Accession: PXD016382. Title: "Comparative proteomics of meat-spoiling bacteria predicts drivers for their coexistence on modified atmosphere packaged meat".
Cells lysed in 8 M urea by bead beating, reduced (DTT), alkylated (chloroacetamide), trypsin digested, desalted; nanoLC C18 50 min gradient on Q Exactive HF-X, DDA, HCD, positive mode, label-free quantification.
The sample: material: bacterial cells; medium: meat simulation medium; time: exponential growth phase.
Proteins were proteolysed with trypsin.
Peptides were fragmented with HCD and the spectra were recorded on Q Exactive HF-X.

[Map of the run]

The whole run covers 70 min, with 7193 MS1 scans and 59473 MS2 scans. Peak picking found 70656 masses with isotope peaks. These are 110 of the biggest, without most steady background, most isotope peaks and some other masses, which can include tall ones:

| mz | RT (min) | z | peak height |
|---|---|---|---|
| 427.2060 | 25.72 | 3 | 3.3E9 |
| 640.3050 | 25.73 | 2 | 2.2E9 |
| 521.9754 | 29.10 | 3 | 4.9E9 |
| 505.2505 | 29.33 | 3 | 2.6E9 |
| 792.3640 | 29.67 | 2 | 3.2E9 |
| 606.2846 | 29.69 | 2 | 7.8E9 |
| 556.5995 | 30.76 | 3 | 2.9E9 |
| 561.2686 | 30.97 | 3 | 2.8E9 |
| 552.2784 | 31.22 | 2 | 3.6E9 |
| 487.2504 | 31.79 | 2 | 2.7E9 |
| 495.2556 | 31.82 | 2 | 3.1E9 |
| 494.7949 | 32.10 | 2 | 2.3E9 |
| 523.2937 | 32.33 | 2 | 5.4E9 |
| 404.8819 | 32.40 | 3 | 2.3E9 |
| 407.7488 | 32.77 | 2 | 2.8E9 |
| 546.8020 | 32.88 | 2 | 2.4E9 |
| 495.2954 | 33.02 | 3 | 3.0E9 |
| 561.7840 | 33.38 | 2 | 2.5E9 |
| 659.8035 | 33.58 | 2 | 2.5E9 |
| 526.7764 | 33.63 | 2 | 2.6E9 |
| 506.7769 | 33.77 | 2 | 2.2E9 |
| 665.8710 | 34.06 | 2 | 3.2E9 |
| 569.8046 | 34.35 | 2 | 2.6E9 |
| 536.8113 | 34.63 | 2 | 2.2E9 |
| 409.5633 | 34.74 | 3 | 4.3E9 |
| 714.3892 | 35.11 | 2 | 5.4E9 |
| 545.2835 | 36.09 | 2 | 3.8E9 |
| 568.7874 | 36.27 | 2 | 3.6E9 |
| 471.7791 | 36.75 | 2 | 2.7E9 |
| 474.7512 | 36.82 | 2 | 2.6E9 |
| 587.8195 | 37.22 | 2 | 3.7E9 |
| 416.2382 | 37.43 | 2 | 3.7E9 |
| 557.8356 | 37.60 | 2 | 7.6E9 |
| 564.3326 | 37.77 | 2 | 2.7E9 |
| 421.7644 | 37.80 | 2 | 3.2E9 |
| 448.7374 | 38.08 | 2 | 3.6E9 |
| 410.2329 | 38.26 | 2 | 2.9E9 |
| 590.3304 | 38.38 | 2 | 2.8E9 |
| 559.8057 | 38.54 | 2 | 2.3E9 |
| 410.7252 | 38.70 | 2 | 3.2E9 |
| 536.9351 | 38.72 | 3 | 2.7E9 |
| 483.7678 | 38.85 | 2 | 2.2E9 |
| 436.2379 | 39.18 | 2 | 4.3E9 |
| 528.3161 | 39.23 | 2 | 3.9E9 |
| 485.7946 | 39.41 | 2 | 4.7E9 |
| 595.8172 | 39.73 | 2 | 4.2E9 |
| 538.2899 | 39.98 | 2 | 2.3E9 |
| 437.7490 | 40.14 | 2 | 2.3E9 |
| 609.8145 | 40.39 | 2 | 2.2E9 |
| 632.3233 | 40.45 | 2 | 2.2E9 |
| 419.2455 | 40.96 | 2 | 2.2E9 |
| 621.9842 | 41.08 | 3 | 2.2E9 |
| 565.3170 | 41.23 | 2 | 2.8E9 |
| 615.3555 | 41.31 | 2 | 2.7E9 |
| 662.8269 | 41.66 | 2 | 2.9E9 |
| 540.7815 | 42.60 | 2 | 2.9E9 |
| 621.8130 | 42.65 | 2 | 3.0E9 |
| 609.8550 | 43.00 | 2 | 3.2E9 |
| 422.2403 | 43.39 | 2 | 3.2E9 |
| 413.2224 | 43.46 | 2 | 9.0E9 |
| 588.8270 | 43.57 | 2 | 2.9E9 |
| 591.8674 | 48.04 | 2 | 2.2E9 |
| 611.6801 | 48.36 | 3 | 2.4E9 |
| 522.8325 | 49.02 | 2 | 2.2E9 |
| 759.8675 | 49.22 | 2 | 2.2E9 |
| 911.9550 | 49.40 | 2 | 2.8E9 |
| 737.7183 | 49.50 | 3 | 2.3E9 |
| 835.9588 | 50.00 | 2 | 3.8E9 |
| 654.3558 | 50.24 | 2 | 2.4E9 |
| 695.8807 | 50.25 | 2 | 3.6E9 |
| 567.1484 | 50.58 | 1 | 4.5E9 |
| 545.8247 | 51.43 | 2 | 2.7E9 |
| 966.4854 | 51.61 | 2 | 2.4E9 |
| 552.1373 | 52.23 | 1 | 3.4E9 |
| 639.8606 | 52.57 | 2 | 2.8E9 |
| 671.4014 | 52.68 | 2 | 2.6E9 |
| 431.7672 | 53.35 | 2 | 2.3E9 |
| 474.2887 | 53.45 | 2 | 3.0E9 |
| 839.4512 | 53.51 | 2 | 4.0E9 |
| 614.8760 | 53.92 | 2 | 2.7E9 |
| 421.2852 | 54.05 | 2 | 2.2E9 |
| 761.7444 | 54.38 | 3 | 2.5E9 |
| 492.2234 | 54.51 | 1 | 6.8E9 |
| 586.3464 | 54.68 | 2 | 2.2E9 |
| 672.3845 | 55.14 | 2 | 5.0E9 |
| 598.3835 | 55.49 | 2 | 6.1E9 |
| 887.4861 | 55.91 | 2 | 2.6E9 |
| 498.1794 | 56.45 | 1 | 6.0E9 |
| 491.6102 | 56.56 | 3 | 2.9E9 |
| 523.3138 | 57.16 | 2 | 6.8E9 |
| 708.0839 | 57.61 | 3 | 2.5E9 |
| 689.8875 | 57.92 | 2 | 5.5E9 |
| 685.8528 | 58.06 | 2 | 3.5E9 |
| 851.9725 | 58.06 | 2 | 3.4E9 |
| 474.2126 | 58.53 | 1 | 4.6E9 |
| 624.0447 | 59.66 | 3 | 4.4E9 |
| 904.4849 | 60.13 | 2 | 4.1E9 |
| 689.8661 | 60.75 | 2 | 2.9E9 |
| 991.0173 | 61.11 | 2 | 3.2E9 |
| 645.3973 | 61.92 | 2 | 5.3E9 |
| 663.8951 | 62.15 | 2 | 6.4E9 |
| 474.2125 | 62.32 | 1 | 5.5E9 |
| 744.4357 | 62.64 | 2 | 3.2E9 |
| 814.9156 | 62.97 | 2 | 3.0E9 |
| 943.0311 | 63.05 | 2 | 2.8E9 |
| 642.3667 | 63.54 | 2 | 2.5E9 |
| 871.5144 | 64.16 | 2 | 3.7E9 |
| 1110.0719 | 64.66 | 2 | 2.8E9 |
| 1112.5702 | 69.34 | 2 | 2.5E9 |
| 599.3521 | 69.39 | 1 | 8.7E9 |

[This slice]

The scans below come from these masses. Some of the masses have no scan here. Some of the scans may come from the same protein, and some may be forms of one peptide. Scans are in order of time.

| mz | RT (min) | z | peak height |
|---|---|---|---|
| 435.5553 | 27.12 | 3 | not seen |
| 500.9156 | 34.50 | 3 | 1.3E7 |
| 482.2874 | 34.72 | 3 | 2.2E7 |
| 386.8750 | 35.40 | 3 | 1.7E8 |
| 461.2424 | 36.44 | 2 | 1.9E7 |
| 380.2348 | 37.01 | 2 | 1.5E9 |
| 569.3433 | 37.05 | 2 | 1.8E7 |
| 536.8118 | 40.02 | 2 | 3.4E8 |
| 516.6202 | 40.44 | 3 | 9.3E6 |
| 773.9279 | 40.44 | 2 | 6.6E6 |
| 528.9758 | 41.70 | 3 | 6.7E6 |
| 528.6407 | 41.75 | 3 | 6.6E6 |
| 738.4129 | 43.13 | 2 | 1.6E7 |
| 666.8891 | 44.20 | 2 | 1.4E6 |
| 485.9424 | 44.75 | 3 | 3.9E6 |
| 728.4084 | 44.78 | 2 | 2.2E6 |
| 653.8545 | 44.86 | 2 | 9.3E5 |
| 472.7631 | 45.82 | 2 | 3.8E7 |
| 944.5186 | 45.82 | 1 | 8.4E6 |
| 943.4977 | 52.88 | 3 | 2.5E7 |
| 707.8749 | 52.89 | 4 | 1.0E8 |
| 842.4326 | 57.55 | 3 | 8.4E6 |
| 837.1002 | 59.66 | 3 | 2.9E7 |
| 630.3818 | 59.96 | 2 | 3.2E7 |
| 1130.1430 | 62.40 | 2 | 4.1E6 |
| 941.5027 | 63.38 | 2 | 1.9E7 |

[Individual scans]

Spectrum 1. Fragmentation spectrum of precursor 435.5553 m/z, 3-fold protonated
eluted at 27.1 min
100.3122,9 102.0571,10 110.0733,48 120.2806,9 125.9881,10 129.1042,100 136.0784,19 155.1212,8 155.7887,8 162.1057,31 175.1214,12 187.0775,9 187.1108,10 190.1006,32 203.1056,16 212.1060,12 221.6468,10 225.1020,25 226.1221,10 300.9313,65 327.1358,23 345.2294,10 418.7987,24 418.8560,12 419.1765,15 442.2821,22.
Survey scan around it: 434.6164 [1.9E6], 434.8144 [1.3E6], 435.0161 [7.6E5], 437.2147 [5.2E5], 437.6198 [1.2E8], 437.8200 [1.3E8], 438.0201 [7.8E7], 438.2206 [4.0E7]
Best candidate: unassigned

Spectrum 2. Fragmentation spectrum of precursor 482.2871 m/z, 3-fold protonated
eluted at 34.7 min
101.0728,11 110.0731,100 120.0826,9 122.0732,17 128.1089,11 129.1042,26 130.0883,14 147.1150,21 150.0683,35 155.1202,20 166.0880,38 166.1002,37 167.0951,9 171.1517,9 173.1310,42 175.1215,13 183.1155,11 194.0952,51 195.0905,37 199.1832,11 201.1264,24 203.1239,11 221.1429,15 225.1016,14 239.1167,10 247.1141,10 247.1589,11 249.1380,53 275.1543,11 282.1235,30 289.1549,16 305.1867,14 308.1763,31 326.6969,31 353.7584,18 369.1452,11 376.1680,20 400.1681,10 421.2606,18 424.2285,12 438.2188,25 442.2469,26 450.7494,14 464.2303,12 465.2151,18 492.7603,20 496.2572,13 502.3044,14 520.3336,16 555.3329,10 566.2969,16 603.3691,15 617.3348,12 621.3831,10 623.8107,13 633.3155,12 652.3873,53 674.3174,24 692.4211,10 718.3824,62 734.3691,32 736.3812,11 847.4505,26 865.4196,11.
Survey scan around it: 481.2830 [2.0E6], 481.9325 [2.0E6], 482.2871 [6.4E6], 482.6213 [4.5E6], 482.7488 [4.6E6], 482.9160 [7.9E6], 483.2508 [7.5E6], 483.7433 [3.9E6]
Best candidate: GHLIVTATPIHTGK, 99%
Source protein: Aromatic compound catabolic protein (CKN69_09050, A0A7Z8CXU8)
Ion assignments:
| m/z | ion |
|---|---|
| 110.0731 | H immonium |
| 129.1042 | y1-H2O |
| 130.0883 | y1-NH3 |
| 147.1150 | y1 |
| 167.0951 | a2 |
| 195.0905 | b2 |
| 305.1867 | y3 |
| 308.1763 | b3 |
| 326.6969 | y6(2+) |
| 421.2606 | b4 |
| 442.2469 | y4 |
| 502.3044 | b10(2+) |
| 520.3336 | b5 |
| 555.3329 | y5 |
| 603.3691 | b6-H2O |
| 621.3831 | b6 |
| 652.3873 | y6 |
| 692.4211 | b7 |
Looks chimeric with: VTDFHLTHYGTR, charge 3, m/z 482.91; its peaks: y1 175.1215, b2 201.1264, y4 496.2572, y5 633.3155, y6 734.3691, y7 847.4505

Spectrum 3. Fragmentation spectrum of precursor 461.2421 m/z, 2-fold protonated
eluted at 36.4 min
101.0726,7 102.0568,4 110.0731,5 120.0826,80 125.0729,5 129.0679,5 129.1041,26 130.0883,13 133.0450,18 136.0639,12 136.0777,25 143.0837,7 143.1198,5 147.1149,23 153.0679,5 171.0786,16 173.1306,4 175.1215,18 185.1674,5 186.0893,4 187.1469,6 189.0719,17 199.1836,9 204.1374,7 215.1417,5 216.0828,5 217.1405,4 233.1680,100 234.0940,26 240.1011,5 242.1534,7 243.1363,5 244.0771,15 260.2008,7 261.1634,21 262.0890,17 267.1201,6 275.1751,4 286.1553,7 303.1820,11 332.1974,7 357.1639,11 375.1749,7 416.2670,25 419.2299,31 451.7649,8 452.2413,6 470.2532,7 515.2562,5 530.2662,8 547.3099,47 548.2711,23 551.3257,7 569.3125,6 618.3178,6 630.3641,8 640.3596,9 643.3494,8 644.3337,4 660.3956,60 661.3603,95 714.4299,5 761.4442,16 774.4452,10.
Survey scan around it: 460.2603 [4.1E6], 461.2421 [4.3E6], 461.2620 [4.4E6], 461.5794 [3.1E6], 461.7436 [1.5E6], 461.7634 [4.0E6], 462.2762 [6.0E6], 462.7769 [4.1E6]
Best candidate: C[Carbamidomethyl]TLMIQR, 99%
Source protein: Aromatic compound catabolic protein (CKN69_09050, A0A7Z8CXU8)
Ion assignments:
| m/z | ion |
|---|---|
| 101.0726 | Q immonium |
| 133.0450 | a1 |
| 175.1215 | y1 |
| 234.0940 | a2 |
| 244.0771 | b2-H2O |
| 262.0890 | b2 |
| 286.1553 | y2-NH3 |
| 303.1820 | y2 |
| 357.1639 | b3-H2O |
| 375.1749 | b3 |
| 416.2670 | y3 |
| 452.2413 | parent-H2O(2+) |
| 547.3099 | y4 |
| 660.3956 | y5 |
| 761.4442 | y6 |
Looks chimeric with: FIIESGQK, charge 2, m/z 461.26; its peaks: y1 147.1149, b2 261.1634, y2 275.1751, y3 332.1974, y4 419.2299, y5 548.2711, y6 661.3603, y7 774.4452

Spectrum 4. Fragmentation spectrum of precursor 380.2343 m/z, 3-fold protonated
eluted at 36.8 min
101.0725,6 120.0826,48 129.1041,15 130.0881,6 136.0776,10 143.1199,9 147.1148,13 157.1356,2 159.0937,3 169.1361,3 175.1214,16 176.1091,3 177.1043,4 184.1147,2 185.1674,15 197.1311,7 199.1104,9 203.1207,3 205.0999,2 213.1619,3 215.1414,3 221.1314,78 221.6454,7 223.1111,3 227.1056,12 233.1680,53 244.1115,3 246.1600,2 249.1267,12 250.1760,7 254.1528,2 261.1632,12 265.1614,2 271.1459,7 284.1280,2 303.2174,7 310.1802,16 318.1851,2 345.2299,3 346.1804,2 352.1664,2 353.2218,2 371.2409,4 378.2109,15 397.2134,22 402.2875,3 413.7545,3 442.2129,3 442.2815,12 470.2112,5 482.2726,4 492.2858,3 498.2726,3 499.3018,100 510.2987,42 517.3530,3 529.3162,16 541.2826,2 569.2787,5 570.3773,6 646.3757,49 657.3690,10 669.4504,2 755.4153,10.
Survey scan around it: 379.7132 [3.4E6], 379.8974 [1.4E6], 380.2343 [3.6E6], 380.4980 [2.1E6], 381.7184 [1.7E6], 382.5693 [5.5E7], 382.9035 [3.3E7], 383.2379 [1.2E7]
Best candidate: LVGLPEPEKR isolated at M+1, 50% / none of these, 50%
Source protein: ABC transporter ATP-binding protein (MX635_07700, A0AAW8RDT0), if the peptide is right
Ion assignments:
| m/z | ion |
|---|---|
| 175.1214 | y1 |
| 185.1674 | a2 |
| 213.1619 | b2 |
| 265.1614 | y4(2+) |
| 303.2174 | y2 |
| 378.2109 | y6(2+) |
| 529.3162 | y4 |
| 755.4153 | y6 |

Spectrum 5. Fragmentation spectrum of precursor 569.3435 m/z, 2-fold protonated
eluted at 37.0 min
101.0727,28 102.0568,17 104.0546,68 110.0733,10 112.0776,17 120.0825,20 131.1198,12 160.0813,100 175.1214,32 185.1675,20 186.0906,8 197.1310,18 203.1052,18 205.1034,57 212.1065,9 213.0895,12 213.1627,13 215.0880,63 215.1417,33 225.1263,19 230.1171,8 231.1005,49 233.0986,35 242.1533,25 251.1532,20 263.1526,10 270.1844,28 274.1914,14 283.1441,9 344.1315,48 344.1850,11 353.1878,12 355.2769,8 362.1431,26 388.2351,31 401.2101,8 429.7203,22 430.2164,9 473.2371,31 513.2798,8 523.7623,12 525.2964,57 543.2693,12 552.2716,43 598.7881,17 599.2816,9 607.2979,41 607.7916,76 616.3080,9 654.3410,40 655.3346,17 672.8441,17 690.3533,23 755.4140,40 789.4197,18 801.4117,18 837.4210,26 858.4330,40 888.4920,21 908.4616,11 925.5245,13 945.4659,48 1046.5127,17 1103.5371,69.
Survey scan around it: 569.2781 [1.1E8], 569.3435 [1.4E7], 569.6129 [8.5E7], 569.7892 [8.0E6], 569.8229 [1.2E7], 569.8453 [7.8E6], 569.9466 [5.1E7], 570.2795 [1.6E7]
Best candidate: LVGLPEPEKR, 90%
Source protein: ABC transporter ATP-binding protein (MX635_07700, A0AAW8RDT0)
Ion assignments:
| m/z | ion |
|---|---|
| 102.0568 | E immonium |
| 175.1214 | y1 |
| 185.1675 | a2 |
| 213.1627 | b2 |
| 270.1844 | b3 |
| 755.4140 | y6 |
| 925.5245 | y8 |
Looks chimeric with: MTELQGTSGFEHNVR, charge 3, m/z 569.28; its peaks: b2 233.0986, y2 274.1914, b3 362.1431, y3 388.2351, y4 525.2964, y5 654.3410, y6 801.4117, y7 858.4330, y8 945.4659, y9 1046.5127, y10 1103.5371

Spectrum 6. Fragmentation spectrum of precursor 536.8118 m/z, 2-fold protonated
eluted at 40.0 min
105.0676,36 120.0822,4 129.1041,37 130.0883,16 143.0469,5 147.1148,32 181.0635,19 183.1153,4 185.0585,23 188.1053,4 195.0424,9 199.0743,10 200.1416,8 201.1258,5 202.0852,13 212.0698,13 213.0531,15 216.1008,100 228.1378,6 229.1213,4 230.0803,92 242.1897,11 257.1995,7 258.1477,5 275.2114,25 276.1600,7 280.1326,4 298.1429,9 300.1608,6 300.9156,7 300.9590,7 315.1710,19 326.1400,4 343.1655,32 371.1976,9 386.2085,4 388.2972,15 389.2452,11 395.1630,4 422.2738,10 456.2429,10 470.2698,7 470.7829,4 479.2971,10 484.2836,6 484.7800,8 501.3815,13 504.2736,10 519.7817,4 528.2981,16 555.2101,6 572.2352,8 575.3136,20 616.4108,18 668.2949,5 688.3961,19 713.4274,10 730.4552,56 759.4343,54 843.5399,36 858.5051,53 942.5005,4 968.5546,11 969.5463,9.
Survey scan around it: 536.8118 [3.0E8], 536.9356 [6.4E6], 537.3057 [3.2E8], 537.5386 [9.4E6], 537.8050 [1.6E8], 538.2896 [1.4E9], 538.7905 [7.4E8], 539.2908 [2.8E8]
Best candidate: DNLNDILKK, 99%
Source protein: Asp23/Gls24 family envelope stress response protein (CKN69_10820, A0A2R8A0N3)
Ion assignments:
| m/z | ion |
|---|---|
| 129.1041 | y1-H2O |
| 130.0883 | y1-NH3 |
| 147.1148 | y1 |
| 200.1416 | int NL-CO |
| 201.1258 | int DI-CO |
| 202.0852 | a2 |
| 212.0698 | b2-H2O |
| 213.0531 | b2-NH3 |
| 228.1378 | int NL |
| 229.1213 | int DI |
| 230.0803 | b2 |
| 242.1897 | int LK |
| 257.1995 | y2-H2O |
| 275.2114 | y2 |
| 315.1710 | a3 |
| 326.1400 | b3-NH3 |
| 343.1655 | b3 |
| 388.2972 | y3 |
| 422.2738 | y7(2+) |
| 470.7829 | y8-NH3(2+) |
| 479.2971 | y8(2+) |
| 501.3815 | y4 |
| 528.2981 | parent-NH3(2+) |
| 555.2101 | b5-NH3 |
| 572.2352 | b5 |
| 616.4108 | y5 |
| 668.2949 | b6-NH3 |
| 713.4274 | y6-NH3 |
| 730.4552 | y6 |
| 843.5399 | y7 |

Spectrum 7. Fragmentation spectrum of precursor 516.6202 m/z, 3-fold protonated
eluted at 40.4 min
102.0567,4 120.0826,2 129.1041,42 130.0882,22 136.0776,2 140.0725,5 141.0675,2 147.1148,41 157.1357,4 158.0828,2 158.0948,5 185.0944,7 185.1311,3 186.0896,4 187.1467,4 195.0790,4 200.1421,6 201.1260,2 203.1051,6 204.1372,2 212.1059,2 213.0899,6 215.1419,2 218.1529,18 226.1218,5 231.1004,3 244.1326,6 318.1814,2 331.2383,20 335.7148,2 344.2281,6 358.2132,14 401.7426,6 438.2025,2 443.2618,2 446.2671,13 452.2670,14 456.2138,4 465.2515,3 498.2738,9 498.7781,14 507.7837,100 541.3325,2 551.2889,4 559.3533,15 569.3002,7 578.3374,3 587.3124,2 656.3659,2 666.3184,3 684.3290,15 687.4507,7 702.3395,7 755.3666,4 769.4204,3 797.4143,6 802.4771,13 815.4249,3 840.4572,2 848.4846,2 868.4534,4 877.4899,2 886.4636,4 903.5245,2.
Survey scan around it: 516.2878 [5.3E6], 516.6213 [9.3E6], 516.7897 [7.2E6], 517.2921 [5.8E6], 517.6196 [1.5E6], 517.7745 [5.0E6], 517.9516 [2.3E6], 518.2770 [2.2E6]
Best candidate: NANIEKGEILFNGK isolated at M+1, 98%
Source protein: ABC transporter ATP-binding protein (MX635_07700, A0AAW8RDT0)
Ion assignments:
| m/z | ion |
|---|---|
| 102.0567 | E immonium |
| 120.0826 | F immonium |
| 129.1041 | y1-H2O |
| 130.0882 | y1-NH3 |
| 147.1148 | y1 |
| 158.0948 | a2 |
| 186.0896 | b2 |
| 204.1372 | y2 |
| 318.1814 | y3 |
| 465.2515 | y4 |
| 578.3374 | y5 |
| 877.4899 | y8 |

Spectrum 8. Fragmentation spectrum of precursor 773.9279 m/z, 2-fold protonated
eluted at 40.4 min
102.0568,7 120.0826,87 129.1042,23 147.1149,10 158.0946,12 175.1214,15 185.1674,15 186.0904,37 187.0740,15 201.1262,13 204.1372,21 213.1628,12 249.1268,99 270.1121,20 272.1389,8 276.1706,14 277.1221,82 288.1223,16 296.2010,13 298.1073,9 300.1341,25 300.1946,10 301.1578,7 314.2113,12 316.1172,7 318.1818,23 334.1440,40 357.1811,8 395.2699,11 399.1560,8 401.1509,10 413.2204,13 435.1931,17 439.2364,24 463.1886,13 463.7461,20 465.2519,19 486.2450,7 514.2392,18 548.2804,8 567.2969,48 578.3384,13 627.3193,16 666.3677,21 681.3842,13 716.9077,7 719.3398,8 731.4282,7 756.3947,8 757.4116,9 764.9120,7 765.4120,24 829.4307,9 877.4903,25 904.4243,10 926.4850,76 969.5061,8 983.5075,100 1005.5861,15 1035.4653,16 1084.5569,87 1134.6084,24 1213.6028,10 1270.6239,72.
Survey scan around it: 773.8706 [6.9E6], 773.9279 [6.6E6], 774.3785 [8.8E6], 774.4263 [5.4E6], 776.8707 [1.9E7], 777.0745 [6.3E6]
Best candidate: NANIEKGEILFNGK, 99%
Source protein: ABC transporter ATP-binding protein (MX635_07700, A0AAW8RDT0)
Ion assignments:
| m/z | ion |
|---|---|
| 102.0568 | E immonium |
| 120.0826 | F immonium |
| 129.1042 | y1-H2O |
| 147.1149 | y1 |
| 158.0946 | a2 |
| 186.0904 | b2 |
| 204.1372 | y2 |
| 272.1389 | a3 |
| 300.1341 | b3 |
| 301.1578 | y3-NH3 |
| 318.1818 | y3 |
| 357.1811 | int NIE |
| 413.2204 | b4 |
| 465.2519 | y4 |
| 578.3384 | y5 |
| 681.3842 | y12(2+) |
| 716.9077 | y13(2+) |
| 765.4120 | parent-NH3(2+) |
| 877.4903 | y8 |
| 969.5061 | b9 |
| 1005.5861 | y9 |
Looks chimeric with: FEGETGPYVQYTR, charge 2, m/z 773.87; its peaks: y1 175.1214, y2 276.1706, b2 277.1221, b3 334.1440, y3 439.2364, b4 463.1886, y4 567.2969, y5 666.3677, y6 829.4307, y7 926.4850, y8 983.5075, y9 1084.5569, y10 1213.6028, y11 1270.6239

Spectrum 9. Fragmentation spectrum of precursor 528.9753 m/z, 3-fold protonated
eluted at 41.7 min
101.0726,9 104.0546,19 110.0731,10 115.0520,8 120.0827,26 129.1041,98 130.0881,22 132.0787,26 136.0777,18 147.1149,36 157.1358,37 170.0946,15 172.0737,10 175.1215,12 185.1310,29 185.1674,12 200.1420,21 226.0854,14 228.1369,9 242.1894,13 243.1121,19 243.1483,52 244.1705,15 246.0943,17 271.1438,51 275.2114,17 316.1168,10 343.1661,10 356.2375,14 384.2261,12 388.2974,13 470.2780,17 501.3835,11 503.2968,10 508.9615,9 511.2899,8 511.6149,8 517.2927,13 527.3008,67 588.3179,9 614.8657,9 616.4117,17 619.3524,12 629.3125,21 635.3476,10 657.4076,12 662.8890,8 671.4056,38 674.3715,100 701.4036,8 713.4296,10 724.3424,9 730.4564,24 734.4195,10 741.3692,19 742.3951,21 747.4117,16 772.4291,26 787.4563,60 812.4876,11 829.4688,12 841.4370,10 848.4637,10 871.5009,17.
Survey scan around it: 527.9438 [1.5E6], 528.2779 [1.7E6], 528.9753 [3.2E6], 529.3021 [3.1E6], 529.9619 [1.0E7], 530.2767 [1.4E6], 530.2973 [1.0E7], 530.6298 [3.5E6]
Best candidate: NQIRDNLNDILKK isolated at M+1, 99%
Source protein: Asp23/Gls24 family envelope stress response protein (CKN69_10820, A0A2R8A0N3)
Ion assignments:
| m/z | ion |
|---|---|
| 101.0726 | Q immonium |
| 129.1041 | y1-H2O |
| 130.0881 | y1-NH3 |
| 147.1149 | y1 |
| 226.0854 | b2-NH3 |
| 243.1121 | b2 |
| 275.2114 | y2 |
| 343.1661 | int DNL |
| 388.2974 | y3 |
| 501.3835 | y4 |
| 614.8657 | y10(2+) |
| 616.4117 | y5 |
| 662.8890 | y11-NH3(2+) |
| 671.4056 | y11(2+) |
| 713.4296 | y6-NH3 |
| 724.3424 | b6-NH3 |
| 730.4564 | y6 |
| 741.3692 | b6 |

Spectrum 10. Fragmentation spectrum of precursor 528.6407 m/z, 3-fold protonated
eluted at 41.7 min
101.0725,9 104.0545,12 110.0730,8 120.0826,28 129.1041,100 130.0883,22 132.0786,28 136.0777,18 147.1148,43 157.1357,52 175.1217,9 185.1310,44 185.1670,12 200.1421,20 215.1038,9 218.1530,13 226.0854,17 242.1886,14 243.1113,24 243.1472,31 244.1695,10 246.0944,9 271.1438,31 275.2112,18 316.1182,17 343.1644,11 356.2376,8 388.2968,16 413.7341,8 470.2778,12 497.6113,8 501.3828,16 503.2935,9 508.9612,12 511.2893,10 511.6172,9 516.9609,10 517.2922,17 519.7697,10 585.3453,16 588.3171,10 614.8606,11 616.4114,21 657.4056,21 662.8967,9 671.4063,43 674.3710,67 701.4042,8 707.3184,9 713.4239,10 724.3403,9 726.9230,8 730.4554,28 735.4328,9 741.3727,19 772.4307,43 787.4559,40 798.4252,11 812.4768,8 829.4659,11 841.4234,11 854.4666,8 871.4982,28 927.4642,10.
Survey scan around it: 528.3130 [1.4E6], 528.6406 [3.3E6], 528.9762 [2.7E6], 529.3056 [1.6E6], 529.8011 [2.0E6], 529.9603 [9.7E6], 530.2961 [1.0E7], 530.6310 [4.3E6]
Against scan 6, the neutral mass is about 511.29 Da heavier. Recurring here: that scan's y1, y2, y3, y4, y5 and y6. Shifted by that mass: scan 6's b2 to 741.3727 (b6 here), b3 to 854.4666 (b7 here).
Best candidate: NQIRDNLNDILKK, 99%
Source protein: Asp23/Gls24 family envelope stress response protein (CKN69_10820, A0A2R8A0N3)
Ion assignments:
| m/z | ion |
|---|---|
| 101.0725 | Q immonium |
| 129.1041 | y1-H2O |
| 130.0883 | y1-NH3 |
| 147.1148 | y1 |
| 226.0854 | b2-NH3 |
| 243.1113 | b2 |
| 275.2112 | y2 |
| 343.1644 | int DNL |
| 388.2968 | y3 |
| 501.3828 | y4 |
| 614.8606 | y10(2+) |
| 616.4114 | y5 |
| 662.8967 | y11-NH3(2+) |
| 671.4063 | y11(2+) |
| 713.4239 | y6-NH3 |
| 724.3403 | b6-NH3 |
| 726.9230 | y12-NH3(2+) |
| 730.4554 | y6 |
| 735.4328 | y12(2+) |
| 741.3727 | b6 |
| 854.4666 | b7 |

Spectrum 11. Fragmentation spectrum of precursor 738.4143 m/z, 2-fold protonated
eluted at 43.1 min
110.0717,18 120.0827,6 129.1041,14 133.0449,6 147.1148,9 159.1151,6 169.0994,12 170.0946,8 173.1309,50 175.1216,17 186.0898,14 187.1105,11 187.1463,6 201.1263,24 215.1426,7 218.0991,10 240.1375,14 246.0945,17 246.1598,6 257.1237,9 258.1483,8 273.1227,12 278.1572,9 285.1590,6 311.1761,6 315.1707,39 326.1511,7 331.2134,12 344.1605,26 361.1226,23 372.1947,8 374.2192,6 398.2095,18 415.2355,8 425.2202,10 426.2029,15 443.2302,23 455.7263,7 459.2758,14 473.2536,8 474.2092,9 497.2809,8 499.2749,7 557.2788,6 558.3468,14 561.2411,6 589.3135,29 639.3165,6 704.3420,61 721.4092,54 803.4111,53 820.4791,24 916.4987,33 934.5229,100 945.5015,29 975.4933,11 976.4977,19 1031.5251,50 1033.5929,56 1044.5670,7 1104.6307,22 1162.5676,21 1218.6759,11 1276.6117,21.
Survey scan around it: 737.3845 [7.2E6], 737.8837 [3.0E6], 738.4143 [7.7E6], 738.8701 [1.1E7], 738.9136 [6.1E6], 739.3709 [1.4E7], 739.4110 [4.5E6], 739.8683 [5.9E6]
Best candidate: VSANAVNVYVQGVR, 99%
Source protein: Asp23/Gls24 family envelope stress response protein (CKN69_10820, A0A2R8A0N3)
Ion assignments:
| m/z | ion |
|---|---|
| 159.1151 | a2 |
| 169.0994 | b2-H2O |
| 175.1216 | y1 |
| 187.1105 | b2 |
| 240.1375 | b3-H2O |
| 258.1483 | b3 |
| 273.1227 | int SAN |
| 285.1590 | int NAV |
| 331.2134 | y3 |
| 344.1605 | int SANA |
| 372.1947 | b4 |
| 415.2355 | a5 |
| 425.2202 | b5-H2O |
| 426.2029 | b5-NH3 |
| 443.2302 | b5 |
| 459.2758 | y4 |
| 558.3468 | y5 |
| 639.3165 | b7-NH3 |
| 721.4092 | y6 |
| 820.4791 | y7 |
| 934.5229 | y8 |
| 1033.5929 | y9 |
| 1104.6307 | y10 |
| 1218.6759 | y11 |

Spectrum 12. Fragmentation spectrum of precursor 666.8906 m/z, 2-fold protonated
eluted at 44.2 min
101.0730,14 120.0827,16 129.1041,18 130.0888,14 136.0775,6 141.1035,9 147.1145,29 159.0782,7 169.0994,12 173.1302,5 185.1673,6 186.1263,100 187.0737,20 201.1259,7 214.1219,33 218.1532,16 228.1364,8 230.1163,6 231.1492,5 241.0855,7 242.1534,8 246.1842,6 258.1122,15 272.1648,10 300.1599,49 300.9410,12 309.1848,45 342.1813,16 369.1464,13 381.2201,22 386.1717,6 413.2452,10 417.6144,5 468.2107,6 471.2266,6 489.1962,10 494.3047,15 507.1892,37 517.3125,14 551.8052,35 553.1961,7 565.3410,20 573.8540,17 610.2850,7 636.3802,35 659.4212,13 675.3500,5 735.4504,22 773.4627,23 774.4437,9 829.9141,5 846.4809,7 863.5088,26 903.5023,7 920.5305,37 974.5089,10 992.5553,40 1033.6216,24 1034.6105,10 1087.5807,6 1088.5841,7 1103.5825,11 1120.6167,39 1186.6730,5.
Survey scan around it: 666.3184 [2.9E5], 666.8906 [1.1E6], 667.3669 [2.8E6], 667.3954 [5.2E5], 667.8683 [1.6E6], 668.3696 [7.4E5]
Best candidate: GEILFNGKDLVK, 99%
Source protein: ABC transporter ATP-binding protein (MX635_07700, A0AAW8RDT0)
Ion assignments:
| m/z | ion |
|---|---|
| 120.0827 | F immonium |
| 129.1041 | y1-H2O |
| 130.0888 | y1-NH3 |
| 147.1145 | y1 |
| 159.0782 | a2 |
| 187.0737 | b2 |
| 246.1842 | y2 |
| 272.1648 | a3 |
| 300.1599 | b3 |
| 413.2452 | b4 |
| 517.3125 | y9(2+) |
| 565.3410 | y10-NH3(2+) |
| 573.8540 | y10(2+) |
| 659.4212 | y6 |
| 773.4627 | y7 |
| 903.5023 | y8-NH3 |
| 920.5305 | y8 |
| 974.5089 | b9 |
| 1033.6216 | y9 |
| 1087.5807 | b10 |
| 1088.5841 | b10 13C |
| 1186.6730 | b11 |
Looks chimeric with: NVQEQVAALYAK, charge 2, m/z 667.37; its peaks: b2 214.1219, y2 218.1532, b3 342.1813, y3 381.2201, b4 471.2266, y4 494.3047, y6 636.3802, y7 735.4504, y8 863.5088, y9 992.5553, y10 1120.6167

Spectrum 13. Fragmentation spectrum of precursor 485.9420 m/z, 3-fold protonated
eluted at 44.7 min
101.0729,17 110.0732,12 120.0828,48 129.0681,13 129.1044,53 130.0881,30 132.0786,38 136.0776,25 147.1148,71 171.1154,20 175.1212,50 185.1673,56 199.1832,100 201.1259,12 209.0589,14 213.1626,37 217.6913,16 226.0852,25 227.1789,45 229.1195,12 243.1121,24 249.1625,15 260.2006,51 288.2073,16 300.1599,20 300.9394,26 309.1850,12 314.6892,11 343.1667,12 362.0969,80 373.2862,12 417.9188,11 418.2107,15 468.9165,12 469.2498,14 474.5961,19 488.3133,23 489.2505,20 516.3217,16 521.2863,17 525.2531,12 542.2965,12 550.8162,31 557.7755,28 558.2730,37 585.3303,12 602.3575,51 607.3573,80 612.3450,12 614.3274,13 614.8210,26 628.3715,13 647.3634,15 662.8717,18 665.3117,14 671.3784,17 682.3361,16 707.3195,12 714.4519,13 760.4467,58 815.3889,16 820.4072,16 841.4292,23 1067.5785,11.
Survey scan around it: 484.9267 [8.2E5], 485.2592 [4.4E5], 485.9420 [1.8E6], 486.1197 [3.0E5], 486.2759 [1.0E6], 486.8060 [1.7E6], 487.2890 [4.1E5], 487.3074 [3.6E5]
Relative to scan 10, this peptide measures about 128.10 Da lighter. The peaks in common include that scan's b2 and y1. Shifted by that mass, divided by the ion's charge: scan 10's y3 to 260.2006 (y2 here), y4 to 373.2862 (y3 here), y5 to 488.3133 (y4 here), y6 to 602.3575 (y5 here), y10(2+) to 550.8162 (y9(2+) here).
Best candidate: NQIRDNLNDILK, 99%
Source protein: Asp23/Gls24 family envelope stress response protein (CKN69_10820, A0A2R8A0N3)
Ion assignments:
| m/z | ion |
|---|---|
| 101.0729 | Q immonium |
| 129.1044 | y1-H2O |
| 130.0881 | y1-NH3 |
| 147.1148 | y1 |
| 226.0852 | b2-NH3 |
| 243.1121 | b2 |
| 260.2006 | y2 |
| 343.1667 | int DNL |
| 373.2862 | y3 |
| 488.3133 | y4 |
| 542.2965 | y9-NH3(2+) |
| 550.8162 | y9(2+) |
| 585.3303 | y5-NH3 |
| 602.3575 | y5 |
| 607.3573 | y10(2+) |
| 662.8717 | y11-NH3(2+) |

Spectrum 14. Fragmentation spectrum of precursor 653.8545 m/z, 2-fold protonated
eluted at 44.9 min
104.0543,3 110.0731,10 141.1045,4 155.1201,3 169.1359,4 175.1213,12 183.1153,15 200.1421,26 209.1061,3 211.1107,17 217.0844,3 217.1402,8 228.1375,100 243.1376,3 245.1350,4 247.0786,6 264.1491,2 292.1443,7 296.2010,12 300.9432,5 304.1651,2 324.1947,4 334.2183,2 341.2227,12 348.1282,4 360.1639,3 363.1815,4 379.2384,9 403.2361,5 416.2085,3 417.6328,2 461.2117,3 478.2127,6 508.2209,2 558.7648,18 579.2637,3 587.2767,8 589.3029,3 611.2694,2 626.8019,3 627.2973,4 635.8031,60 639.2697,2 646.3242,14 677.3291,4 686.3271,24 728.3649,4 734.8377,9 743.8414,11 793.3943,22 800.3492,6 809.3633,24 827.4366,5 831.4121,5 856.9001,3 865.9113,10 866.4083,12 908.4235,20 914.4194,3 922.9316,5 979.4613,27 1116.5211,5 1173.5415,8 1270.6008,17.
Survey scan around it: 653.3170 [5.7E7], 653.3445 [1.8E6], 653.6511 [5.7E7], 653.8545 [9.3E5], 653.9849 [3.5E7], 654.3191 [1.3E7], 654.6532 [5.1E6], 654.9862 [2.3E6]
Best candidate: no reliable match

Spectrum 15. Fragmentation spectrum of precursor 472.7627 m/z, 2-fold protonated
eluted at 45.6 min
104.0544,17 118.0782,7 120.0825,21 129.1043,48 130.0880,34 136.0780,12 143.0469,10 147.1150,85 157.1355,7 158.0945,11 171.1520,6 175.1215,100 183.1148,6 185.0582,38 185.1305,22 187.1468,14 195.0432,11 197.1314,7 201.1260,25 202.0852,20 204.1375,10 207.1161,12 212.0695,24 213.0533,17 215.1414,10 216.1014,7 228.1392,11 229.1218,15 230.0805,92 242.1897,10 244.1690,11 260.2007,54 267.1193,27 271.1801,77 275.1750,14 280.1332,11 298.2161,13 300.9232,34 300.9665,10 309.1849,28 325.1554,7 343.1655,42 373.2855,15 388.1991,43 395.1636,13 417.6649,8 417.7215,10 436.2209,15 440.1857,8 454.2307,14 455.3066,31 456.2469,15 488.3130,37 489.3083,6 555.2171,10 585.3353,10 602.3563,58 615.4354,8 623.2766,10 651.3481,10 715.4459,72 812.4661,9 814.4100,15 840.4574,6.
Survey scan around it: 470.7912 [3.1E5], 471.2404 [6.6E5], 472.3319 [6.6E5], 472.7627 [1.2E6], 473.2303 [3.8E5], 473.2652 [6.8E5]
Relative to scan 6, this peptide measures about 128.10 Da lighter. Recurring here: that scan's b2, b3 and y1. Moved by the same mass: scan 6's y3 to 260.2007 (y2 here), y4 to 373.2855 (y3 here), y5 to 488.3130 (y4 here), y6 to 602.3563 (y5 here), y7 to 715.4459 (y6 here).
Best candidate: DNLNDILK, 99%
Source protein: Asp23/Gls24 family envelope stress response protein (CKN69_10820, A0A2R8A0N3)
Ion assignments:
| m/z | ion |
|---|---|
| 129.1043 | y1-H2O |
| 130.0880 | y1-NH3 |
| 147.1150 | y1 |
| 202.0852 | a2 |
| 212.0695 | b2-H2O |
| 213.0533 | b2-NH3 |
| 230.0805 | b2 |
| 242.1897 | y2-H2O |
| 260.2007 | y2 |
| 325.1554 | b3-H2O |
| 343.1655 | b3 |
| 373.2855 | y3 |
| 440.1857 | b4-NH3 |
| 488.3130 | y4 |
| 555.2171 | b5-NH3 |
| 585.3353 | y5-NH3 |
| 602.3563 | y5 |
| 715.4459 | y6 |
| 812.4661 | y7-NH3 |

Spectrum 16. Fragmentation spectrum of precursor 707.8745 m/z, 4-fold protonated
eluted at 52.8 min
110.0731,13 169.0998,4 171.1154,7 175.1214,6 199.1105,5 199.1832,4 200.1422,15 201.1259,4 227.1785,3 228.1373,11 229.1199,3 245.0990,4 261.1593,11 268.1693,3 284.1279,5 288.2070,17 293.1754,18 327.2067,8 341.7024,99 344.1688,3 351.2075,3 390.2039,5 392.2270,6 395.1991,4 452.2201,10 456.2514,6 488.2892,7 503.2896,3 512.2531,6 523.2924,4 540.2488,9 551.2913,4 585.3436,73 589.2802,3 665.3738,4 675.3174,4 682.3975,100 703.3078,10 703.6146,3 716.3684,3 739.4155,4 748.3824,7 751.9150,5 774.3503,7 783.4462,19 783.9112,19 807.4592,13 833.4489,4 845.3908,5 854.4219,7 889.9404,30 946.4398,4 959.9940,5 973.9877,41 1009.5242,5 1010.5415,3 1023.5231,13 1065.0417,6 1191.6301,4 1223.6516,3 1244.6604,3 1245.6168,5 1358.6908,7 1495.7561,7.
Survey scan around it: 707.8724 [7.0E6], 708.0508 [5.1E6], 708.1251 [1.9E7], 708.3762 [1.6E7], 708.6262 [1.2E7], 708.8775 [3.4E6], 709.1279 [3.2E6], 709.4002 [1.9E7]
Best candidate: VSDTHYAATWLLHPDAPAVTPPAEIR, 99%
Source protein: ABC transporter ATP-binding protein (MX635_07700, A0AAW8RDT0)
Ion assignments:
| m/z | ion |
|---|---|
| 110.0731 | H immonium |
| 169.0998 | b2-H2O |
| 171.1154 | int AV |
| 175.1214 | y1 |
| 199.1105 | int TP |
| 199.1832 | int LL-CO |
| 201.1259 | int VT |
| 227.1785 | int LL |
| 268.1693 | int PAV |
| 284.1279 | b3-H2O |
| 288.2070 | y2 |
| 293.1754 | y5(2+) |
| 341.7024 | y6(2+) |
| 392.2270 | y7(2+) |
| 395.1991 | int PPAE |
| 452.2201 | int PDAPA |
| 488.2892 | y4 |
| 512.2531 | a5 |
| 540.2488 | b5 |
| 551.2913 | int PDAPAV |
| 585.3436 | y5 |
| 665.3738 | y6-NH3 |
| 675.3174 | a6 |
| 682.3975 | y6 |
| 703.3078 | b6 |
| 703.6146 | parent-NH3(4+) |
| 716.3684 | b20(3+) |
| 748.3824 | b13(2+) |
| 774.3503 | b7 |
| 783.4462 | y7 |
| 845.3908 | b8 |
| 854.4219 | b15(2+) |
| 889.9404 | b16(2+) |
| 946.4398 | b9 |
| 973.9877 | b18(2+) |
| 1023.5231 | b19(2+) |
| 1065.0417 | b20-H2O(2+) |
| 1245.6168 | b11 |
| 1358.6908 | b12 |
| 1495.7561 | b13 |
Looks chimeric with: NLVEVPM[Oxidation]VDSTIPHEVIGR, charge 3, m/z 707.72; its peaks: b2 228.1373, b3 327.2067, b4 456.2514, y7 807.4592, y11 1223.6516

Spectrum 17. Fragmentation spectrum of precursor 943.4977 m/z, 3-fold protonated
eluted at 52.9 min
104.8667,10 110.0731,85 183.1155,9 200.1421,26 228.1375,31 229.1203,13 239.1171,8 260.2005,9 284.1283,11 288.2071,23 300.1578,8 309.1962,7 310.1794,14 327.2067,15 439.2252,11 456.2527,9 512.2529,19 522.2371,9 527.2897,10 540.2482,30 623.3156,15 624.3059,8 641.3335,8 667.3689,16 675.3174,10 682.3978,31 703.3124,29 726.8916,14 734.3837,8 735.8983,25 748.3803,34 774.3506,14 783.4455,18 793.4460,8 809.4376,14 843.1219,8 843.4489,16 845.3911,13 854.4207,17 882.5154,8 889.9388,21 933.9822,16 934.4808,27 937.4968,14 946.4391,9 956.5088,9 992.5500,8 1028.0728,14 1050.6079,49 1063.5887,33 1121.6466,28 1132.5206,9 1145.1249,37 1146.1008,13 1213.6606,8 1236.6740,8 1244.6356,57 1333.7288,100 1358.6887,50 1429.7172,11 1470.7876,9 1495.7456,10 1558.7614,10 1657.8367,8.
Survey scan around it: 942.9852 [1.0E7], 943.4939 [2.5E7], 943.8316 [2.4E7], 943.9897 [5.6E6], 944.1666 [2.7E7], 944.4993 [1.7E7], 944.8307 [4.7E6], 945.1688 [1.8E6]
Same neutral mass as scan 16, in a different charge state and at about the same time. Shared peaks include that scan's b12, b13, b13(2+), b15(2+), b16(2+), y2, y6 and y7.
Best candidate: VSDTHYAATWLLHPDAPAVTPPAEIR, 99%
Source protein: ABC transporter ATP-binding protein (MX635_07700, A0AAW8RDT0)
Ion assignments:
| m/z | ion |
|---|---|
| 110.0731 | H immonium |
| 239.1171 | int TH |
| 284.1283 | b3-H2O |
| 288.2071 | y2 |
| 512.2529 | a5 |
| 522.2371 | b5-H2O |
| 540.2482 | b5 |
| 667.3689 | y13(2+) |
| 675.3174 | a6 |
| 682.3978 | y6 |
| 703.3124 | b6 |
| 726.8916 | y14-H2O(2+) |
| 735.8983 | y14(2+) |
| 748.3803 | b13(2+) |
| 774.3506 | b7 |
| 783.4455 | y7 |
| 843.1219 | y23(3+) |
| 843.4489 | y23(3+) 13C |
| 845.3911 | b8 |
| 854.4207 | b15(2+) |
| 882.5154 | y8 |
| 889.9388 | b16(2+) |
| 937.4968 | parent-H2O(3+) |
| 946.4391 | b9 |
| 992.5500 | y18(2+) |
| 1028.0728 | y19(2+) |
| 1050.6079 | y10 |
| 1063.5887 | y20(2+) |
| 1121.6466 | y11 |
| 1132.5206 | b10 |
| 1145.1249 | y21(2+) |
| 1213.6606 | y22(2+) |
| 1236.6740 | y12 |
| 1333.7288 | y13 |
| 1358.6887 | b12 |
| 1470.7876 | y14 |
| 1495.7456 | b13 |
Looks chimeric with: QVVEANPANMEEALEIK, charge 2, m/z 942.99; its peaks: b2 228.1375, y2 260.2005, b3 327.2067, b4 456.2527, b5 527.2897, b6 641.3335, y11 1244.6356, y13 1429.7172, y14 1558.7614, y15 1657.8367

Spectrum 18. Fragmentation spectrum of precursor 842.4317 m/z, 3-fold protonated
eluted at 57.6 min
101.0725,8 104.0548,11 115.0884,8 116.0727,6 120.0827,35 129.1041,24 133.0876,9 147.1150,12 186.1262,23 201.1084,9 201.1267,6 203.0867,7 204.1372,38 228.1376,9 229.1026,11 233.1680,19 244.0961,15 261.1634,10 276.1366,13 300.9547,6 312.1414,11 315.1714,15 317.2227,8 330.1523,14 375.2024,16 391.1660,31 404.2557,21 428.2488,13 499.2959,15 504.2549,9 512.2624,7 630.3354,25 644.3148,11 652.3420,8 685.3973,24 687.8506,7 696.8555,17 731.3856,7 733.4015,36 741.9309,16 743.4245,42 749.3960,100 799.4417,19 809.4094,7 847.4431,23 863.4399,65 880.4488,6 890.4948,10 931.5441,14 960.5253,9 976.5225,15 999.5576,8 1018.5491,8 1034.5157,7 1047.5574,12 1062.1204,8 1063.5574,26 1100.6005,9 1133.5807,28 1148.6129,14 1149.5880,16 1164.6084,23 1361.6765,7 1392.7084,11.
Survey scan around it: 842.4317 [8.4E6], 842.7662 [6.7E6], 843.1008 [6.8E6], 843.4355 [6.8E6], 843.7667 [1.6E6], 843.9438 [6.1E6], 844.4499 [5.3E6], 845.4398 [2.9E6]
Best candidate: GKEIAMIFQDPMTSLNPTM[Oxidation]SIGK, 99%
Source protein: ABC transporter ATP-binding protein (MX635_07700, A0AAW8RDT0)
Ion assignments:
| m/z | ion |
|---|---|
| 101.0725 | Q immonium |
| 104.0548 | M immonium |
| 120.0827 | F immonium |
| 129.1041 | y1-H2O |
| 147.1150 | y1 |
| 186.1262 | b2 |
| 201.1084 | int PM-CO |
| 201.1267 | int SL |
| 203.0867 | int AM |
| 204.1372 | y2 |
| 228.1376 | int LN |
| 229.1026 | int PM |
| 233.1680 | int IF-CO |
| 244.0961 | int QD |
| 261.1634 | int IF |
| 276.1366 | int FQ |
| 312.1414 | int PMT-H2O |
| 315.1714 | b3 |
| 317.2227 | y3 |
| 330.1523 | int PMT |
| 375.2024 | y7(2+) |
| 391.1660 | int FQD |
| 404.2557 | y4 |
| 499.2959 | b5 |
| 504.2549 | int IFQD |
| 630.3354 | b6 |
| 644.3148 | int PMTSLN |
| 652.3420 | y6 |
| 685.3973 | y7-CH4SO |
| 687.8506 | y13-H2O(2+) |
| 696.8555 | y13(2+) |
| 731.3856 | y7-H2O |
| 743.4245 | b7 |
| 749.3960 | y7 |
| 799.4417 | y8-CH4SO |
| 863.4399 | y8 |
| 890.4948 | b8 |
| 976.5225 | y9 |
| 999.5576 | y10-CH4SO |
| 1018.5491 | b9 |
| 1063.5574 | y10 |
| 1133.5807 | b10 |
| 1164.6084 | y11 |
| 1361.6765 | b12 |
| 1392.7084 | y13 |

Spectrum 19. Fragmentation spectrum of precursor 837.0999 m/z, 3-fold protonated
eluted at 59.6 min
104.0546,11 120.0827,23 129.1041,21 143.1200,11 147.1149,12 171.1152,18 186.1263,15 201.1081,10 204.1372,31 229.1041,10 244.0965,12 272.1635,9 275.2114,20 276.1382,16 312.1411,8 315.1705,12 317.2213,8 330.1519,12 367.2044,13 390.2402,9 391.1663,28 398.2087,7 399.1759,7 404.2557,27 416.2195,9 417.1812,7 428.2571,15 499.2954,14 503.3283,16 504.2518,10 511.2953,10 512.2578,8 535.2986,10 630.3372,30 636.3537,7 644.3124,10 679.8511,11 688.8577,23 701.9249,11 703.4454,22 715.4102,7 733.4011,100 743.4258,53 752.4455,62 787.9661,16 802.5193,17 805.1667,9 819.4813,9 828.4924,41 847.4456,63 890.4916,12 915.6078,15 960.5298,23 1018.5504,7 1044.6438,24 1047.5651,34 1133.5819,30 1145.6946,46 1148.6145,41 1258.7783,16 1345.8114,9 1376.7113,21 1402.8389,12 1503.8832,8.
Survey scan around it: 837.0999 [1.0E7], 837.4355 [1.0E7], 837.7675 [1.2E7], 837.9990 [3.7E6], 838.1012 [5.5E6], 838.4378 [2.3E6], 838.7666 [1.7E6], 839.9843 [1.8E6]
Relative to scan 18, the neutral mass is about 16.00 Da lighter. The peaks in common include that scan's b7, b8, b9, b10, y1, y2, y3 and y4. Shifted by that mass, divided by the ion's charge: that scan's y6 to 636.3537, y7 to 733.4011, y7(2+) to 367.2044, y8 to 847.4456, y9 to 960.5298.
Best candidate: GKEIAMIFQDPMTSLNPTMSIGK, 99%
Source protein: ABC transporter ATP-binding protein (MX635_07700, A0AAW8RDT0)
Ion assignments:
| m/z | ion |
|---|---|
| 104.0546 | M immonium |
| 120.0827 | F immonium |
| 129.1041 | y1-H2O |
| 143.1200 | int IG-CO |
| 147.1149 | y1 |
| 171.1152 | int IG |
| 186.1263 | b2 |
| 201.1081 | int PM-CO |
| 204.1372 | y2 |
| 229.1041 | int PM |
| 244.0965 | int QD |
| 276.1382 | int FQ |
| 312.1411 | int PMT-H2O |
| 315.1705 | b3 |
| 317.2213 | y3 |
| 330.1519 | int PMT |
| 367.2044 | y7(2+) |
| 391.1663 | int FQD |
| 404.2557 | y4 |
| 416.2195 | int TSLN |
| 428.2571 | b4 |
| 499.2954 | b5 |
| 504.2518 | int IFQD |
| 535.2986 | y5 |
| 630.3372 | b6 |
| 636.3537 | y6 |
| 644.3124 | int PMTSLN |
| 679.8511 | y13-H2O(2+) |
| 688.8577 | y13(2+) |
| 733.4011 | y7 |
| 743.4258 | b7 |
| 847.4456 | y8 |
| 890.4916 | b8 |
| 960.5298 | y9 |
| 1018.5504 | b9 |
| 1047.5651 | y10 |
| 1133.5819 | b10 |
| 1148.6145 | y11 |
| 1376.7113 | y13 |

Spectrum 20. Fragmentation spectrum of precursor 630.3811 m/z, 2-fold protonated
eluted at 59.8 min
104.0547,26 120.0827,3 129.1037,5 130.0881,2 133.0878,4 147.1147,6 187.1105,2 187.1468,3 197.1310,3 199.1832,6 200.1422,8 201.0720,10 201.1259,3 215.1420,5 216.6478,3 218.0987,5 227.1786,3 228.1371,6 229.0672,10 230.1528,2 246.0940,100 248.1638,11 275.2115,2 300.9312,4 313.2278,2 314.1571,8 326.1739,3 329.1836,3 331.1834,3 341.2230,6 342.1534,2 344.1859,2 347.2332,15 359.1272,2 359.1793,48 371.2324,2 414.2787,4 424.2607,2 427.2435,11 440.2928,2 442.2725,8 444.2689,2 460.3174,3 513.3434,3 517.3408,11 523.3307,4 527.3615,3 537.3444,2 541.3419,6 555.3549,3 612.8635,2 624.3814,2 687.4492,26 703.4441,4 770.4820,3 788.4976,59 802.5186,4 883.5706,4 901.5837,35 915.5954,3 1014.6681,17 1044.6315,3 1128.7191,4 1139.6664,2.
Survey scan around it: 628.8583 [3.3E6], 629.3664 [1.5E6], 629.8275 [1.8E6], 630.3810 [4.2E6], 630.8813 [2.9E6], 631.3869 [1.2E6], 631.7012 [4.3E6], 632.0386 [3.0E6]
Best candidate: MNLLTGLGIVTK, 99%
Source protein: Aromatic compound catabolic protein (CKN69_09050, A0A7Z8CXU8)
Ion assignments:
| m/z | ion |
|---|---|
| 104.0547 | M immonium |
| 129.1037 | y1-H2O |
| 130.0881 | y1-NH3 |
| 147.1147 | y1 |
| 187.1468 | int LT-CO |
| 197.1310 | int LT-H2O |
| 199.1832 | int LL-CO |
| 200.1422 | int NL-CO |
| 201.1259 | int VT |
| 215.1420 | int LT |
| 218.0987 | a2 |
| 227.1786 | int LL |
| 228.1371 | int NL |
| 229.0672 | b2-NH3 |
| 230.1528 | y2-H2O |
| 246.0940 | b2 |
| 248.1638 | y2 |
| 329.1836 | int TGLG |
| 331.1834 | a3 |
| 341.2230 | int NLL |
| 342.1534 | b3-NH3 |
| 347.2332 | y3 |
| 359.1793 | b3 |
| 371.2324 | int GIVT |
| 442.2725 | int NLLT |
| 460.3174 | y4 |
| 517.3408 | y5 |
| 687.4492 | y7 |
| 770.4820 | y8-H2O |
| 788.4976 | y8 |
| 883.5706 | y9-H2O |
| 901.5837 | y9 |
| 1014.6681 | y10 |
| 1128.7191 | y11 |

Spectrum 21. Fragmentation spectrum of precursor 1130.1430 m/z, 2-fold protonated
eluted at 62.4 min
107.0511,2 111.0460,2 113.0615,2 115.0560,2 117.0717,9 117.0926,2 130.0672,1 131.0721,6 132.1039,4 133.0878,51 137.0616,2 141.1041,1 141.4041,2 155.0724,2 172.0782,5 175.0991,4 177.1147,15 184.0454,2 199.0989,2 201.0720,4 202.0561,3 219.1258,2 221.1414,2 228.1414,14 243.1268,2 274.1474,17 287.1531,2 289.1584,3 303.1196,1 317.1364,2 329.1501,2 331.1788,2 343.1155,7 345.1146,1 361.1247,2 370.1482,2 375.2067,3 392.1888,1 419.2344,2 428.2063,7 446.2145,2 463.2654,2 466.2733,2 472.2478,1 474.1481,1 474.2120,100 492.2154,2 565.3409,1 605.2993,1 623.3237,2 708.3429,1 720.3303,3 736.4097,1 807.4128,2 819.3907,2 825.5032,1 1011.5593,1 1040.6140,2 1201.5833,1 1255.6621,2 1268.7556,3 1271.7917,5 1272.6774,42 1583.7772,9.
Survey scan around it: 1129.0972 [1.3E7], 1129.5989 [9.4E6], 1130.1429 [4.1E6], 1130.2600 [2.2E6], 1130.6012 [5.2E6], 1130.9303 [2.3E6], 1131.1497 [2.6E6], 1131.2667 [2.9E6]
Best candidate: no peptide assigned

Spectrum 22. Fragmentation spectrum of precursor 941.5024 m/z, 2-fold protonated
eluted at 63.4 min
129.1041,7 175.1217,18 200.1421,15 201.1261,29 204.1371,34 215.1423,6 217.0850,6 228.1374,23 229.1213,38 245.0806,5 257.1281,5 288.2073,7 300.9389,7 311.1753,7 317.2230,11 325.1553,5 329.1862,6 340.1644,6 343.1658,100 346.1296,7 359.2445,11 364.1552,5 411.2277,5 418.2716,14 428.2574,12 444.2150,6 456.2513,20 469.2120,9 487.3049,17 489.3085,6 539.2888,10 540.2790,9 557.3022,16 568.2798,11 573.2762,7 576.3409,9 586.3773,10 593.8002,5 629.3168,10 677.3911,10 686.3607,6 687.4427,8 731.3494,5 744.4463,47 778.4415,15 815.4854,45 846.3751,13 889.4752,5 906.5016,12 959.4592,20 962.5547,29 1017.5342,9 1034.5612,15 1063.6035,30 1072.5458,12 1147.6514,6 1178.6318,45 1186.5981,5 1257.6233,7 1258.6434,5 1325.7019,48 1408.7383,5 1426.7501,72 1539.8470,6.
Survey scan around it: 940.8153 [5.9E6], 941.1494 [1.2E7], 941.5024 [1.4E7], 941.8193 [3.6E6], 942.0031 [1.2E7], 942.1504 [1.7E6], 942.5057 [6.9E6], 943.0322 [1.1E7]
Best candidate: DLNITFDTFAGTVQAIR, 99%
Source protein: ABC transporter ATP-binding protein (MX635_07700, A0AAW8RDT0)
Ion assignments:
| m/z | ion |
|---|---|
| 175.1217 | y1 |
| 200.1421 | int LN-CO |
| 201.1261 | a2 |
| 215.1423 | int IT |
| 217.0850 | int DT |
| 228.1374 | int LN |
| 229.1213 | b2 |
| 288.2073 | y2 |
| 311.1753 | int NIT-H2O |
| 325.1553 | b3-H2O |
| 329.1862 | int NIT |
| 343.1658 | b3 |
| 359.2445 | y3 |
| 364.1552 | int TFD |
| 428.2574 | a4 |
| 456.2513 | b4 |
| 487.3049 | y4 |
| 539.2888 | b5-H2O |
| 540.2790 | b5-NH3 |
| 557.3022 | b5 |
| 586.3773 | y5 |
| 686.3607 | b6-H2O |
| 744.4463 | y7 |
| 815.4854 | y8 |
| 962.5547 | y9 |
| 1063.6035 | y10 |
| 1178.6318 | y11 |
| 1325.7019 | y12 |
| 1408.7383 | y13-H2O |
| 1426.7501 | y13 |
| 1539.8470 | y14 |
Looks chimeric with: TTHEVYDILNAATDEIQQTTSATIGK, charge 3, m/z 940.81; its peaks: y2 204.1371, y3 317.2230, b3 340.1644, y4 418.2716, b4 469.2120, y5 489.3085, b5 568.2798, y6 576.3409, y7 677.3911, b6 731.3494, y8 778.4415, b7 846.3751, y9 906.5016, b8 959.4592, y10 1034.5612, b9 1072.5458, y11 1147.6514, b11 1257.6233

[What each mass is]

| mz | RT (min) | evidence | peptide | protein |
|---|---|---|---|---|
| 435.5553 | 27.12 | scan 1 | unknown | - |
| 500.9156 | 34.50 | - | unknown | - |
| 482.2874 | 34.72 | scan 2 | GHLIVTATPIHTGK | Aromatic compound catabolic protein (A0A7Z8CXU8) |
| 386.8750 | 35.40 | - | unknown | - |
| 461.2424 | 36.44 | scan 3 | C[Carbamidomethyl]TLMIQR | Aromatic compound catabolic protein (A0A7Z8CXU8) |
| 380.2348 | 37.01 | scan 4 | LVGLPEPEKR isolated at M+1 (only a guess) | ABC transporter ATP-binding protein (A0AAW8RDT0), if the peptide is right |
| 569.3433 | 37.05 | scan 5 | LVGLPEPEKR | ABC transporter ATP-binding protein (A0AAW8RDT0) |
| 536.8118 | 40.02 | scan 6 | DNLNDILKK | Asp23/Gls24 family envelope stress response protein (A0A2R8A0N3) |
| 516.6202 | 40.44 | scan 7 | NANIEKGEILFNGK isolated at M+1 | ABC transporter ATP-binding protein (A0AAW8RDT0) |
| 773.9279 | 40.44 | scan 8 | NANIEKGEILFNGK | ABC transporter ATP-binding protein (A0AAW8RDT0) |
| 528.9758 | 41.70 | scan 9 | NQIRDNLNDILKK isolated at M+1 | Asp23/Gls24 family envelope stress response protein (A0A2R8A0N3) |
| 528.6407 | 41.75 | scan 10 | NQIRDNLNDILKK | Asp23/Gls24 family envelope stress response protein (A0A2R8A0N3) |
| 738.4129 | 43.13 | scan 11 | VSANAVNVYVQGVR | Asp23/Gls24 family envelope stress response protein (A0A2R8A0N3) |
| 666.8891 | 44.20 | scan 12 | GEILFNGKDLVK | ABC transporter ATP-binding protein (A0AAW8RDT0) |
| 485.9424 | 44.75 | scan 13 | NQIRDNLNDILK | Asp23/Gls24 family envelope stress response protein (A0A2R8A0N3) |
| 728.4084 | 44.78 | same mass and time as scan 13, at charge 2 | NQIRDNLNDILK | Asp23/Gls24 family envelope stress response protein (A0A2R8A0N3) |
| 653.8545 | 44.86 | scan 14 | unknown | - |
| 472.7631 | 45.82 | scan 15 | DNLNDILK | Asp23/Gls24 family envelope stress response protein (A0A2R8A0N3) |
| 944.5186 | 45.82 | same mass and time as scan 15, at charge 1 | DNLNDILK | Asp23/Gls24 family envelope stress response protein (A0A2R8A0N3) |
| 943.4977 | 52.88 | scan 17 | VSDTHYAATWLLHPDAPAVTPPAEIR | ABC transporter ATP-binding protein (A0AAW8RDT0) |
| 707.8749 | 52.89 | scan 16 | VSDTHYAATWLLHPDAPAVTPPAEIR | ABC transporter ATP-binding protein (A0AAW8RDT0) |
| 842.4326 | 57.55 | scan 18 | GKEIAMIFQDPMTSLNPTM[Oxidation]SIGK | ABC transporter ATP-binding protein (A0AAW8RDT0) |
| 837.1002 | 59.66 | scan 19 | GKEIAMIFQDPMTSLNPTMSIGK | ABC transporter ATP-binding protein (A0AAW8RDT0) |
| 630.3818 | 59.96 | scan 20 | MNLLTGLGIVTK | Aromatic compound catabolic protein (A0A7Z8CXU8) |
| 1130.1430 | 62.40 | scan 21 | unknown | - |
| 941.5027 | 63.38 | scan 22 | DLNITFDTFAGTVQAIR | ABC transporter ATP-binding protein (A0AAW8RDT0) |

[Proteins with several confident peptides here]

- Scans 2, 3 and 20: 3 peptides of Aromatic compound catabolic protein (CKN69_09050, A0A7Z8CXU8). These scans cover residues 1-12, 80-93 and 115-121 of its 123 residues.
- Scans 5, 7, 8, 12, 16, 17, 18, 19 and 22: 6 peptides of ABC transporter ATP-binding protein (MX635_07700, A0AAW8RDT0). These scans cover residues 9-25, 61-78, 89-111, 138-147 and 309-334 of its 375 residues. Scan 4 may belong here too.
- Scans 6, 9, 10, 11, 13 and 15: 5 peptides of Asp23/Gls24 family envelope stress response protein (CKN69_10820, A0A2R8A0N3). These scans cover residues 40-52 and 103-116 of its 120 residues.